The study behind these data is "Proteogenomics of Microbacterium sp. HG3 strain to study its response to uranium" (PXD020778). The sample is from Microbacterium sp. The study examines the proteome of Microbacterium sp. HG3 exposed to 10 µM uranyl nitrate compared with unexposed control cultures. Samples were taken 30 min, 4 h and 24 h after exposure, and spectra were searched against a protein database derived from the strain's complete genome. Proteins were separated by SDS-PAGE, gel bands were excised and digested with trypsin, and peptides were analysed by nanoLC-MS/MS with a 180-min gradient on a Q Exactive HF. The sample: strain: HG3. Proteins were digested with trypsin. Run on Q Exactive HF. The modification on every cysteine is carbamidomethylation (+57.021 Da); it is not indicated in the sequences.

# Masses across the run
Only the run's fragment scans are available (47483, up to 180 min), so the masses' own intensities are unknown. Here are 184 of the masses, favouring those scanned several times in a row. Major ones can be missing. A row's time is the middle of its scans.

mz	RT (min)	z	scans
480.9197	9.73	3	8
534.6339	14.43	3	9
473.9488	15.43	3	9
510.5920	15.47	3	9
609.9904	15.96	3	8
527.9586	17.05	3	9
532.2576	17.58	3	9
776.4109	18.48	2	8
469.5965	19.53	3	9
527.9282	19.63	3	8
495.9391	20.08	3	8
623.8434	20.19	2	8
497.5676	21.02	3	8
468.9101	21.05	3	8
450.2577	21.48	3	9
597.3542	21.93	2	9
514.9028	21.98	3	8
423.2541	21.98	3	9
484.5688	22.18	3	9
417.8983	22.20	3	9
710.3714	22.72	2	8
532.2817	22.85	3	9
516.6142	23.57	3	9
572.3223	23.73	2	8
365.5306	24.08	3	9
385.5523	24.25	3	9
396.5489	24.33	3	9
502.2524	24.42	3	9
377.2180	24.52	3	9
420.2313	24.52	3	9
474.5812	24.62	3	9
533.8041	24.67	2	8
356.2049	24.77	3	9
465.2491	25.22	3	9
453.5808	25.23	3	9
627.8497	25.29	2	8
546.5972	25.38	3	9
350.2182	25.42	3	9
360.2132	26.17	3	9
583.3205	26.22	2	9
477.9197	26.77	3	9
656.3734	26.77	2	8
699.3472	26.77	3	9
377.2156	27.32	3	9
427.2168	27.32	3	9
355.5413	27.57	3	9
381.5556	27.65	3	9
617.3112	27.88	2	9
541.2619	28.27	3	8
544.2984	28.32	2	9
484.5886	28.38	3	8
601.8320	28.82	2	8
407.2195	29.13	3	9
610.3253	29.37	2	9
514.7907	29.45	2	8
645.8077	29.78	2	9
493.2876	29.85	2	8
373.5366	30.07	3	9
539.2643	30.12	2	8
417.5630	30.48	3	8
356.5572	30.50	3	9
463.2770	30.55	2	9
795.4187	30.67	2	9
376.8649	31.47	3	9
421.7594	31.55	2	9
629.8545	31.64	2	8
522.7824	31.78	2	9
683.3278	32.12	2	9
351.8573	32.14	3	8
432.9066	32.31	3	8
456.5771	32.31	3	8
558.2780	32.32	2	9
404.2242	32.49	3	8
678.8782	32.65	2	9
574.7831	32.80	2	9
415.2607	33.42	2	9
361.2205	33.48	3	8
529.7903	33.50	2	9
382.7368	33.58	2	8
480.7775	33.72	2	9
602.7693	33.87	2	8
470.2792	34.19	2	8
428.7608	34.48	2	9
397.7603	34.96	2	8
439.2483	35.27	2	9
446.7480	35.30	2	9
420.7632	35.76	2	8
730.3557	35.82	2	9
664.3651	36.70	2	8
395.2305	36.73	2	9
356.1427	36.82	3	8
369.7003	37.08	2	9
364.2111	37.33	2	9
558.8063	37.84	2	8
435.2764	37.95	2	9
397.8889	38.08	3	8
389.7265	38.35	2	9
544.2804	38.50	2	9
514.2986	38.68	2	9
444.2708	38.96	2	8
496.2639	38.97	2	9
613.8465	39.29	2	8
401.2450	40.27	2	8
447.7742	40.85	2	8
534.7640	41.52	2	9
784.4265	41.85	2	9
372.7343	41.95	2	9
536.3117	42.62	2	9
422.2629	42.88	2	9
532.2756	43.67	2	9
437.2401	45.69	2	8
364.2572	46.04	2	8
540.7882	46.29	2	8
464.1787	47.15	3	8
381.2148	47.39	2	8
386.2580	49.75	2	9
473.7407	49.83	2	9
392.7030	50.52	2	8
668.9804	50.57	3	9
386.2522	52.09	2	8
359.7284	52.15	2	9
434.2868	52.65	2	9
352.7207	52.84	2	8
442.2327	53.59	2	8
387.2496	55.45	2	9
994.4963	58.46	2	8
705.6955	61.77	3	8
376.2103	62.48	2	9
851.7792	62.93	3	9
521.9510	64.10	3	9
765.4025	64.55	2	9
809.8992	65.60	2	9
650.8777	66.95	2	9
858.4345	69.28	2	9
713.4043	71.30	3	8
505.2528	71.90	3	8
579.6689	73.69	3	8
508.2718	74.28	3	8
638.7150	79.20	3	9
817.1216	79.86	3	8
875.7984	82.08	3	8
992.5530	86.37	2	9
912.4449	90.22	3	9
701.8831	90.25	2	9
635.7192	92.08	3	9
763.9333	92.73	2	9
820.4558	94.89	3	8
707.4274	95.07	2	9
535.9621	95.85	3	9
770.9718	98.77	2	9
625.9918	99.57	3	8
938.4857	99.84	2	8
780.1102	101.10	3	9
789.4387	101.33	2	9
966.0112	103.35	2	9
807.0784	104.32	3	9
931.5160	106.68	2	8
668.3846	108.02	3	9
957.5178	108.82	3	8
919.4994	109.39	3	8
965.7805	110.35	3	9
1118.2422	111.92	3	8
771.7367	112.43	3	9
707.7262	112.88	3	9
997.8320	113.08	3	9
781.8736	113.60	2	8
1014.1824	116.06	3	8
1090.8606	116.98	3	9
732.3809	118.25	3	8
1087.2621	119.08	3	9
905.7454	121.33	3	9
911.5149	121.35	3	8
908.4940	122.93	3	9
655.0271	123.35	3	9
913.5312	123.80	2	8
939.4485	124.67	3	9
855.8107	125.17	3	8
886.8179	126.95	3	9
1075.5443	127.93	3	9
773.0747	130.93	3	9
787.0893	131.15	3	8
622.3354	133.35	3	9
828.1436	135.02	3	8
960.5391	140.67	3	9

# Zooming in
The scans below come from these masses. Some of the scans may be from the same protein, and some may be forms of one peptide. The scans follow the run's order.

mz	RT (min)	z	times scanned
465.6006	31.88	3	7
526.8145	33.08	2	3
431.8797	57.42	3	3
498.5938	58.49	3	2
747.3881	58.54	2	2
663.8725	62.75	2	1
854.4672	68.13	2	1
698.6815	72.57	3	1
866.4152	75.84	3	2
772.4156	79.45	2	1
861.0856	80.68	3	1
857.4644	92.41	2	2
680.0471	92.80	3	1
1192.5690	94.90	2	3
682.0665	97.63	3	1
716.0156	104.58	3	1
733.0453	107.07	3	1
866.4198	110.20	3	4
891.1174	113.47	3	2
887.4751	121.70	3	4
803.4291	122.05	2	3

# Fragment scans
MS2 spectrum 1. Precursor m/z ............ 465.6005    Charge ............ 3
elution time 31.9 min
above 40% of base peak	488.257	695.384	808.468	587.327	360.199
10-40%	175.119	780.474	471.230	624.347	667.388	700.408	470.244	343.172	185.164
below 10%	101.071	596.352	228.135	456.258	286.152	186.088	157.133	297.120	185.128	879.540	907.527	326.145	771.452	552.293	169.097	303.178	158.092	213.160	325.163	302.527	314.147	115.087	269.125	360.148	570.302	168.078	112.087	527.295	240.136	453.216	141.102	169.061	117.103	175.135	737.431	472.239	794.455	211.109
Identified fragments:
  175.119 y1
  303.178 y2
  360.199 y3
  488.257 y4
  587.327 y5
  700.408 y6
  771.452 y7
  343.172 b3
  456.258 b4
  624.347 b6
  695.384 b7
  808.468 b8
  158.092 y1-NH3
  286.152 y2-NH3
  470.244 y4-H2O
  471.230 y4-NH3
  570.302 y5-NH3
  596.352 y11-NH3++
  169.061 b2-H2O
  325.163 b3-H2O
  326.145 b3-NH3
  667.388 a7
  780.474 a8
  141.102 int(PA-CO)
  157.133 int(AL-CO)
  169.097 int(PA)
  185.128 int(AL)
  185.164 int(LV-CO)
  186.088 int(QG)
  213.160 int(LV)
  228.135 int(VQ)
  240.136 int(PAA)
  314.147 int(QGQ)
  101.071 immonium Q
  112.087 immonium R-NH3
Possible identities: {"ADRLPAALVQGQR": 0.99}

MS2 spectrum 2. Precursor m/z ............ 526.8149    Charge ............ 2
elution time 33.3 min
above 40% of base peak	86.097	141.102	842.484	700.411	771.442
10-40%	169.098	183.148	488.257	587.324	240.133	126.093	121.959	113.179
Relative to scan 1, this peptide measures about 342.16 Da lighter. Shared peaks include scan 1's y4, y5, y6 and y7.
Identified fragments:
  488.257 y4
  587.324 y5
  700.411 y6
  771.442 y7
  842.484 y8
  183.148 a2
  141.102 int(PA-CO)
  169.098 int(PA)
  240.133 int(PAA)
  86.097 immonium L/I
Possible identities: {"LPAALVQGQR": 0.99}

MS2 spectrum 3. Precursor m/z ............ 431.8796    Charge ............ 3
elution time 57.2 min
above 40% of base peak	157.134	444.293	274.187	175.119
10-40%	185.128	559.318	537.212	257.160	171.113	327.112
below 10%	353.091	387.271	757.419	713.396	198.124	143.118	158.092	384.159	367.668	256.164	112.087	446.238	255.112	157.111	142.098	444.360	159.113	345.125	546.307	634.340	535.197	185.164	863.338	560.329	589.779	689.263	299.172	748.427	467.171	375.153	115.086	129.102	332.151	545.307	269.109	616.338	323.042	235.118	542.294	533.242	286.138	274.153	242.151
Identified fragments: none
Possible identities: no reliable match

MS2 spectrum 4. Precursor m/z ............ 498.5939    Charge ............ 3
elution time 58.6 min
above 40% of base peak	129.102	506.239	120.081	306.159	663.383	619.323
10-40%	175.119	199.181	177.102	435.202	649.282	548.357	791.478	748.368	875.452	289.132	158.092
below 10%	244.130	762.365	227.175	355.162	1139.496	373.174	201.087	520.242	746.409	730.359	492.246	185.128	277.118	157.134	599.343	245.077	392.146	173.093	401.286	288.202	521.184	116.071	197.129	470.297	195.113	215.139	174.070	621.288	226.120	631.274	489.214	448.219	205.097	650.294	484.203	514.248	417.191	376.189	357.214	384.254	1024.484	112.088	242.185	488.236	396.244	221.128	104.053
Identified fragments:
  175.119 y1
  306.159 y2
  435.202 y3
  506.239 y4
  619.323 y5
  748.368 y6
  448.219 y7++
  1024.484 y8
  1139.496 y9
  227.175 b2
  470.297 b4
  599.343 b5
  746.409 b6
  875.452 b7
  158.092 y1-NH3
  289.132 y2-NH3
  417.191 y3-H2O
  489.214 y4-NH3
  730.359 y6-H2O
  199.181 a2
  157.134 int(IA-CO)
  173.093 int(AE-CO)
  185.128 int(IA)
  201.087 int(AE)
  242.185 int(IK)
  244.130 int(KD)
  245.077 int(DE)
  277.118 int(EF)
  355.162 int(KDE-H2O)
  357.214 int(IKD)
  373.174 int(KDE)
  392.146 int(DEF)
  520.242 int(KDEF)
  521.184 int(DEFE)
  104.053 immonium M
  112.088 immonium R-NH3
  120.081 immonium F
Possible identities: {"LIKDEFEIAEMR": 0.99}
Further peaks fit a co-eluting peptide: GFKDFLLR [z=2] - b2 205.097, y2 288.202, y3 401.286, y4 548.357, y5 663.383, y6 791.478

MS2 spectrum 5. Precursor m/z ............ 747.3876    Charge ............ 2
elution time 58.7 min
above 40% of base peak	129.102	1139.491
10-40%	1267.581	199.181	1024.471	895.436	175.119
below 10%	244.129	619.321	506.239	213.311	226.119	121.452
The same neutral mass as scan 4, in a different charge state and at about the same time. Recurring here: that scan's y1, y4, y5, y8 and y9.
Identified fragments:
  175.119 y1
  506.239 y4
  619.321 y5
  895.436 y7
  1024.471 y8
  1139.491 y9
  1267.581 y10
  199.181 a2
  244.129 int(KD)
Possible identities: {"LIKDEFEIAEMR": 0.99}

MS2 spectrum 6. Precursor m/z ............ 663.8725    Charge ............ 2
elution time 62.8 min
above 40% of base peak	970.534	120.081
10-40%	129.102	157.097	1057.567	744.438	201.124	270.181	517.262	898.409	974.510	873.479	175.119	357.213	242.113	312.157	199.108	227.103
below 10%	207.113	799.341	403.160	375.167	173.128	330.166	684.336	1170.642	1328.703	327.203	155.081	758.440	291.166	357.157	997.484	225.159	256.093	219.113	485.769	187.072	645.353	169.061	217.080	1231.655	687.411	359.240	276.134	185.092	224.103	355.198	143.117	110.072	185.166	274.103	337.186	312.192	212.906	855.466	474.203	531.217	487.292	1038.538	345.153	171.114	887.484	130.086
Identified fragments:
  175.119 y1
  359.240 y3
  487.292 y4
  687.411 y6
  744.438 y7
  873.479 y8
  970.534 y9
  485.769 y9++
  1057.567 y10
  1170.642 y11
  157.097 b2
  270.181 b3
  357.213 b4
  855.466 y8-H2O
  129.102 a2
  173.128 int(LS-CO)
  185.092 int(SP)
  199.108 int(PE-CO)
  201.124 int(LS)
  227.103 int(PE)
Possible identities: {"GVLSPEGSLQALR": 0.99}
Further peaks fit a co-eluting peptide: EGSFAGLPGSISEIKPESGK [z=3] - b2 187.072, b3 274.103, y3 291.166, y5 517.262, y6 645.353, y7 758.440, y8 887.484, y9 974.510, y12 1231.655, y13 1328.703

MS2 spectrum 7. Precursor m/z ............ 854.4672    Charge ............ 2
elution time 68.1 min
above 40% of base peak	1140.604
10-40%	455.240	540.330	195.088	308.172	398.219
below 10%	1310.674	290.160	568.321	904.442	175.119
Identified fragments:
  175.119 y1
  1140.604 y11
  398.219 b3
  455.240 b4
  568.321 b5
  540.330 a5
  195.088 int(HG)
  308.172 int(LHG)
Possible identities: {"FLHGLPGVDAVGLEQR": 0.90}

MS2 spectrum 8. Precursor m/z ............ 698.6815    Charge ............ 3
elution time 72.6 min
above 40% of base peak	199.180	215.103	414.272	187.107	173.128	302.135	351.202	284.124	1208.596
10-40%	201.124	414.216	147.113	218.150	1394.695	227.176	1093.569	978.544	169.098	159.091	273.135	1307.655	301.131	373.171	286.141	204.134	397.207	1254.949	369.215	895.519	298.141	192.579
Identified fragments: none
Possible identities: not identified

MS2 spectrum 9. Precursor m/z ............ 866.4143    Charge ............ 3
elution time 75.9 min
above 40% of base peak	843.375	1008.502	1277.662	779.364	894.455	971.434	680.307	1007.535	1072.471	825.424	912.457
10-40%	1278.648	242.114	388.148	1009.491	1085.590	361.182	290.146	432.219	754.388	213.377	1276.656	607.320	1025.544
Identified fragments:
  290.146 y2
  361.182 y3
  432.219 y4
  680.307 y6
  971.434 y8
  1072.471 y9
  607.320 b6
  754.388 b7
  825.424 b8
  912.457 b9
  1025.544 b10
  779.364 y7-CH4SO
  894.455 b9-H2O
  1007.535 b10-H2O
  388.148 int(GTND)
Possible identities: {"VLAHADFASIGTNDLTQYTM[Oxidation]AADR": 0.99}

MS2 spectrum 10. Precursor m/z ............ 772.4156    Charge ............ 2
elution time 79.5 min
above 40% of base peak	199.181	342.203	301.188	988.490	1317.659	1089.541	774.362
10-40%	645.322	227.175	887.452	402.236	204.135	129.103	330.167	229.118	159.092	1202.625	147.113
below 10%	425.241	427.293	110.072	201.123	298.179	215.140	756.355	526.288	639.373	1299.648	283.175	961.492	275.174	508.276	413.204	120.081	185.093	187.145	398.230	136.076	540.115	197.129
Identified fragments:
  147.113 y1
  204.135 y2
  301.188 y3
  402.236 y4
  645.322 y7
  774.362 y8
  887.452 y9
  988.490 y10
  1089.541 y11
  1202.625 y12
  1317.659 y13
  227.175 b2
  342.203 b3
  129.103 y1-H2O
  283.175 y3-H2O
  756.355 y8-H2O
  1299.648 y13-H2O
  639.373 b6-H2O
  199.181 a2
  187.145 int(LT-CO)
  197.129 int(LT-H2O)
  201.123 int(ID-CO)
  215.140 int(LT)
  229.118 int(ID)
  330.167 int(DLT)
Possible identities: {"LIDLTTLEGADTPGK": 0.99}

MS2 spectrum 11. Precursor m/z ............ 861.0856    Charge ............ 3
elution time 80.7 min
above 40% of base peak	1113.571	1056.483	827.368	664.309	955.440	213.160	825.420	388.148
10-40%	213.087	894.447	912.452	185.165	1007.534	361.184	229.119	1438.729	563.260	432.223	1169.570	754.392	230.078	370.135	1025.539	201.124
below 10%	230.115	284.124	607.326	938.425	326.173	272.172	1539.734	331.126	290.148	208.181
Against scan 9, this peptide measures about 15.99 Da lighter. Shared peaks include that scan's b6, b7, b8, b9, b10, y2, y3 and y4. Shifted by that mass: that scan's y6 to 664.309, y8 to 955.440, y9 to 1056.483.
Identified fragments:
  290.148 y2
  361.184 y3
  432.223 y4
  563.260 y5
  664.309 y6
  827.368 y7
  955.440 y8
  1056.483 y9
  1169.570 y10
  213.160 b2
  607.326 b6
  754.392 b7
  825.420 b8
  912.452 b9
  1025.539 b10
  894.447 b9-H2O
  1007.534 b10-H2O
  185.165 a2
  201.124 int(SI)
  229.119 int(DL)
  230.078 int(ND)
  230.115 int(TQ)
  331.126 int(TND)
  388.148 int(GTND)
Possible identities: {"VLAHADFASIGTNDLTQYTMAADR": 0.99}

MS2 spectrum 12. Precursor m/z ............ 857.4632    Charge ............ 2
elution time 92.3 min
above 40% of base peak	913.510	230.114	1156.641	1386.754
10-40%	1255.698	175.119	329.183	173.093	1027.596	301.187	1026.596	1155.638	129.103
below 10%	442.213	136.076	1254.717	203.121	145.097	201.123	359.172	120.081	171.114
Identified fragments:
  175.119 y1
  913.510 y9
  1026.596 y10
  1155.638 y11
  1254.717 y12
  173.093 b2
  230.114 b3
  329.183 b4
  442.213 b5-H2O
  145.097 a2
  301.187 a4
  359.172 int(AGVM)
  1027.596 y10 isotope
Possible identities: {"TAGVMVEIPASALLADR": 0.99}

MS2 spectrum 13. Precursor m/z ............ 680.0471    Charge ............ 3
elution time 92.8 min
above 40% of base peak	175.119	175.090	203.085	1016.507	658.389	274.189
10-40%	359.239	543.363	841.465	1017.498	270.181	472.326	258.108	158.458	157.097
Compared with scan 6, the neutral mass is about 711.39 Da heavier. Shared peaks include that scan's b2, b3 and y1. Moved by the same mass, divided by the ion's charge: scan 6's y9++ to 841.465 (y15++ here).
Identified fragments:
  175.119 y1
  274.189 y2
  841.465 y15++
  157.097 b2
  270.181 b3
Possible identities: {"GVLSPEGSLQALREVVEVR": 0.90}

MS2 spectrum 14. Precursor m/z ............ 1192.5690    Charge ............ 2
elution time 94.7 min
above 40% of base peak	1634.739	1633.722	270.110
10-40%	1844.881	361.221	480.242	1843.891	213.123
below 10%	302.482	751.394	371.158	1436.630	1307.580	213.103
Identified fragments:
  361.221 y3
  1633.722 y14
  1843.891 y16
  751.394 b8
  270.110 int(PGD)
  371.158 int(TPGD)
  480.242 int(PGDPL)
  1634.739 y14 isotope
Possible identities: {"GLTPGDPLPTEAELCDELDVSR": 0.60}

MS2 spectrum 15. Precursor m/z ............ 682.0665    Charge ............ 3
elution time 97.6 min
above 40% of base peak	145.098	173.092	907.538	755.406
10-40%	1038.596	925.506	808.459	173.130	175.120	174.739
Identified fragments:
  808.459 y7
  907.538 y8
  755.406 b7
  925.506 b9
  1038.596 b10
  145.098 int(TA-CO)
  173.092 int(TA)
Possible identities: {"RALLDADVALVVVKDFTAK": 0.90}

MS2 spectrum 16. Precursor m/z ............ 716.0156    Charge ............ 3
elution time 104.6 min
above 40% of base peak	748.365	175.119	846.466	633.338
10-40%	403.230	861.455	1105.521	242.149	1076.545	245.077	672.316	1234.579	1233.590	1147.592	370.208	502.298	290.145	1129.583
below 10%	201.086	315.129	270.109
Identified fragments:
  175.119 y1
  290.145 y2
  403.230 y3
  502.298 y4
  633.338 y5
  748.365 y6
  861.455 y7
  1105.521 y9
  1233.590 y11
  672.316 b7
  201.086 int(AE)
  242.149 int(AVA)
  245.077 int(DE)
  315.129 int(AGAD)
Possible identities: {"LADTAEAVAAGADEIDMVIDR": 0.99}

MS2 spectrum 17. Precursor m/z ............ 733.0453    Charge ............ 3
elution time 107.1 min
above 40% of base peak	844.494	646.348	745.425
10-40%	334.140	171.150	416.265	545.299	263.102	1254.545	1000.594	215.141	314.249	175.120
Identified fragments:
  175.120 y1
  416.265 y3
  545.299 y4
  646.348 y5
  745.425 y6
  844.494 y7
  1000.594 y9
  263.102 b2
  334.140 b3
  1254.545 b12
Possible identities: {"FDAVQTVAYDSGVVVTELQR": 0.99}

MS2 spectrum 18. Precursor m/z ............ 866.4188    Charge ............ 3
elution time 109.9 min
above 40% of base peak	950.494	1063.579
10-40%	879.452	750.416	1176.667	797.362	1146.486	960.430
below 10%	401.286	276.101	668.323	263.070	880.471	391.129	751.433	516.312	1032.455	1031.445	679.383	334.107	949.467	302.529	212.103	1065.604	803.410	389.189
Identified fragments:
  401.286 y3
  516.312 y4
  679.383 y5
  750.416 y6
  879.452 y7
  950.494 y8
  1063.579 y9
  1176.667 y10
  668.323 b6
  797.362 b7
  960.430 b8
  1031.445 b9
  1146.486 b10
  1032.455 b18-H2O++
  263.070 int(DM[Oxidation])
  276.101 int(M[Oxidation]Q)
  334.107 int(ADM[Oxidation])
  391.129 int(DM[Oxidation]Q)
Possible identities: {"M[Oxidation]VHNGIEYADM[Oxidation]QLIAEAYDLIR": 0.99}

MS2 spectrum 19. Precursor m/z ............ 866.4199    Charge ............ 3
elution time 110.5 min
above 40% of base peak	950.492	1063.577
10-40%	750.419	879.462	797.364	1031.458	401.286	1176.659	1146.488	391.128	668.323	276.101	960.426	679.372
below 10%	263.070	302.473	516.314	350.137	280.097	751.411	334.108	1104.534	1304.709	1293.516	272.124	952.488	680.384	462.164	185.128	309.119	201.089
The same precursor as scan 18. Shared peaks include scan 18's y3, y4, y5, y6, y7, y8, y9 and y10.
Identified fragments:
  401.286 y3
  516.314 y4
  679.372 y5
  750.419 y6
  879.462 y7
  950.492 y8
  1063.577 y9
  1176.659 y10
  1304.709 y11
  668.323 b6
  797.364 b7
  960.426 b8
  1031.458 b9
  1146.488 b10
  1293.516 b11
  185.128 int(IA)
  263.070 int(DM[Oxidation])
  272.124 int(AEA)
  276.101 int(M[Oxidation]Q)
  334.108 int(ADM[Oxidation])
  350.137 int(YAD)
  391.128 int(DM[Oxidation]Q)
  462.164 int(ADM[Oxidation]Q)
Possible identities: {"M[Oxidation]VHNGIEYADM[Oxidation]QLIAEAYDLIR": 0.99}

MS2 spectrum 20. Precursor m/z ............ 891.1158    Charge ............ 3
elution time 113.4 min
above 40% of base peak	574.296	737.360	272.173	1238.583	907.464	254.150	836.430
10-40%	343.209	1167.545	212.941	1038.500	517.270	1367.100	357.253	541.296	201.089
Identified fragments:
  272.173 y2
  343.209 y3
  517.270 y5
  574.296 y6
  737.360 y7
  836.430 y8
  907.464 y9
  1038.500 y10
  1167.545 y11
  1238.583 y12
  254.150 b3-H2O
  541.296 b6-H2O
  201.089 int(AE)
Possible identities: {"VTALSSISGTQFAAVAEMAVYGSSAPR": 0.90}

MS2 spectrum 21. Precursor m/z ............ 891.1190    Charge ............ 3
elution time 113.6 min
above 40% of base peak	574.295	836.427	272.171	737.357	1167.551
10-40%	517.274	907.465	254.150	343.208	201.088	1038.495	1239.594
Same precursor as scan 20 and at about the same time. The peaks in common include scan 20's y3, y5, y6, y7, y8, y9, y10 and y11.
Identified fragments:
  272.171 y2
  343.208 y3
  517.274 y5
  574.295 y6
  737.357 y7
  836.427 y8
  907.465 y9
  1038.495 y10
  1167.551 y11
  254.150 b3-H2O
  201.088 int(AE)
Possible identities: {"VTALSSISGTQFAAVAEMAVYGSSAPR": 0.90}

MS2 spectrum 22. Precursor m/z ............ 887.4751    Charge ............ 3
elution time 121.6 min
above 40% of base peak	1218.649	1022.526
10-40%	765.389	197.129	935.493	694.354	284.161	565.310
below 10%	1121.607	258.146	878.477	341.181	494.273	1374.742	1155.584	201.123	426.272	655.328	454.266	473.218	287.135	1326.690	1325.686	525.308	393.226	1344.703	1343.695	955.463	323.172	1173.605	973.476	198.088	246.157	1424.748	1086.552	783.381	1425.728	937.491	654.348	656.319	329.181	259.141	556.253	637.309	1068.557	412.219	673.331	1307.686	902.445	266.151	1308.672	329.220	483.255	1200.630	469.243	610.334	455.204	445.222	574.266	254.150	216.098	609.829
Identified fragments:
  246.157 y2
  393.226 y3
  494.273 y4
  565.310 y5
  694.354 y6
  765.389 y7
  878.477 y8
  935.493 y9
  1022.526 y10
  1121.607 y11
  1218.649 y12
  609.829 y12++
  1374.742 y14
  216.098 b3
  287.135 b4
  473.218 b5
  574.266 b6
  673.331 b7
  902.445 b9
  973.476 b10
  1086.552 b11
  1173.605 b12
  1343.695 b14
  1200.630 y12-H2O
  198.088 b3-H2O
  455.204 b5-H2O
  556.253 b6-H2O
  655.328 b7-H2O
  783.381 b8-H2O
  955.463 b10-H2O
  1068.557 b11-H2O
  1155.584 b12-H2O
  1325.686 b14-H2O
  1424.748 b15-H2O
  1425.728 b15-NH3
  259.141 a4
  445.222 a5
  197.129 int(VP)
  201.123 int(TV)
  254.150 int(GVP)
  258.146 int(SLG)
  266.151 int(PVS-H2O)
  284.161 int(PVS)
  329.181 int(TVQ)
  341.181 int(PVSG)
  454.266 int(PVSGI)
  610.334 y12++ isotope
  1326.690 b14-H2O isotope
  1344.703 b14 isotope
Possible identities: {"GTGAWTVQTALSLGVPVSGIAEATFAR": 0.99}

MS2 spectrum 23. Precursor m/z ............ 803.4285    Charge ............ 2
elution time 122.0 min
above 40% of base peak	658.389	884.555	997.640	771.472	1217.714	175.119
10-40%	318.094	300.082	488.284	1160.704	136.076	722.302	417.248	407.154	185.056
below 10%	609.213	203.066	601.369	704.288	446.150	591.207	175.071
Identified fragments:
  175.119 y1
  417.248 y3
  488.284 y4
  601.369 y5
  658.389 y6
  771.472 y7
  884.555 y8
  997.640 y9
  1160.704 y10
  1217.714 y11
  203.066 b2
  318.094 b3
  446.150 b5
  609.213 b6
  722.302 b7
  185.056 b2-H2O
  300.082 b3-H2O
  591.207 b6-H2O
  704.288 b7-H2O
  175.071 a2
  407.154 int(DAGY)
  136.076 immonium Y
Possible identities: {"DSDAGYLLLGLALER": 0.99}

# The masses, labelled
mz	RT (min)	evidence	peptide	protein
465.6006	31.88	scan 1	ADRLPAALVQGQR	gndA
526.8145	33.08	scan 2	LPAALVQGQR	gndA
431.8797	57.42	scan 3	unassigned	-
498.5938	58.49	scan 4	LIKDEFEIAEMR	-
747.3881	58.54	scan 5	LIKDEFEIAEMR	-
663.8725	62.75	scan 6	GVLSPEGSLQALR	Transcriptional regulator (A0A4Y4B0Z3)
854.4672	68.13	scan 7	FLHGLPGVDAVGLEQR	deoC
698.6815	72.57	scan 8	unassigned	-
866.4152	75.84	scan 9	VLAHADFASIGTNDLTQYTM[Oxidation]AADR	ptsP
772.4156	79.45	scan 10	LIDLTTLEGADTPGK	deoC
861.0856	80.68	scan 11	VLAHADFASIGTNDLTQYTMAADR	ptsP
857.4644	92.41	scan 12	TAGVMVEIPASALLADR	ptsP
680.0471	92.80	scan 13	GVLSPEGSLQALREVVEVR	Transcriptional regulator (A0A4Y4B0Z3)
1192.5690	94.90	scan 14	GLTPGDPLPTEAELCDELDVSR (uncertain)	Transcriptional regulator (A0A4Y4B0Z3), if the peptide is right
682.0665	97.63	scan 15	RALLDADVALVVVKDFTAK	-
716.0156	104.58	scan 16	LADTAEAVAAGADEIDMVIDR	deoC
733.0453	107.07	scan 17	FDAVQTVAYDSGVVVTELQR	-
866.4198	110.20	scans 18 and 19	M[Oxidation]VHNGIEYADM[Oxidation]QLIAEAYDLIR	gndA
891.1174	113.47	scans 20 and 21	VTALSSISGTQFAAVAEMAVYGSSAPR	-
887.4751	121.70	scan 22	GTGAWTVQTALSLGVPVSGIAEATFAR	a variant or close relative of gndA
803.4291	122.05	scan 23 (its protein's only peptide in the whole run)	DSDAGYLLLGLALER	Beta-lactamase family protein (A0AAD3X2K9) (rests on one peptide)

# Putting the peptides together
- Scans 1, 2, 18, 19 and 22: 4 peptides of 6-phosphogluconate dehydrogenase, decarboxylating (gndA, A0AAJ5VDA5, Microbacterium maritypicum) or of its close relatives.
- Scans 6 and 13: 2 peptides of Transcriptional regulator (MLI01_02730, A0A4Y4B0Z3, Microbacterium maritypicum). These scans cover residues 81-99 of its 231 residues. Scan 14 may belong here too.
- Scans 7, 10 and 16: 3 peptides of Deoxyribose-phosphate aldolase (deoC, A0ACD4BAI1, Microbacterium maritypicum). These scans cover residues 27-42, 66-80 and 150-170 of its 333 residues.
- Scans 9, 11 and 12: 2 peptides of Phosphoenolpyruvate-protein phosphotransferase (ptsP, A0AAJ5VDB5, Microbacterium maritypicum). These scans cover residues 405-445 of its 561 residues.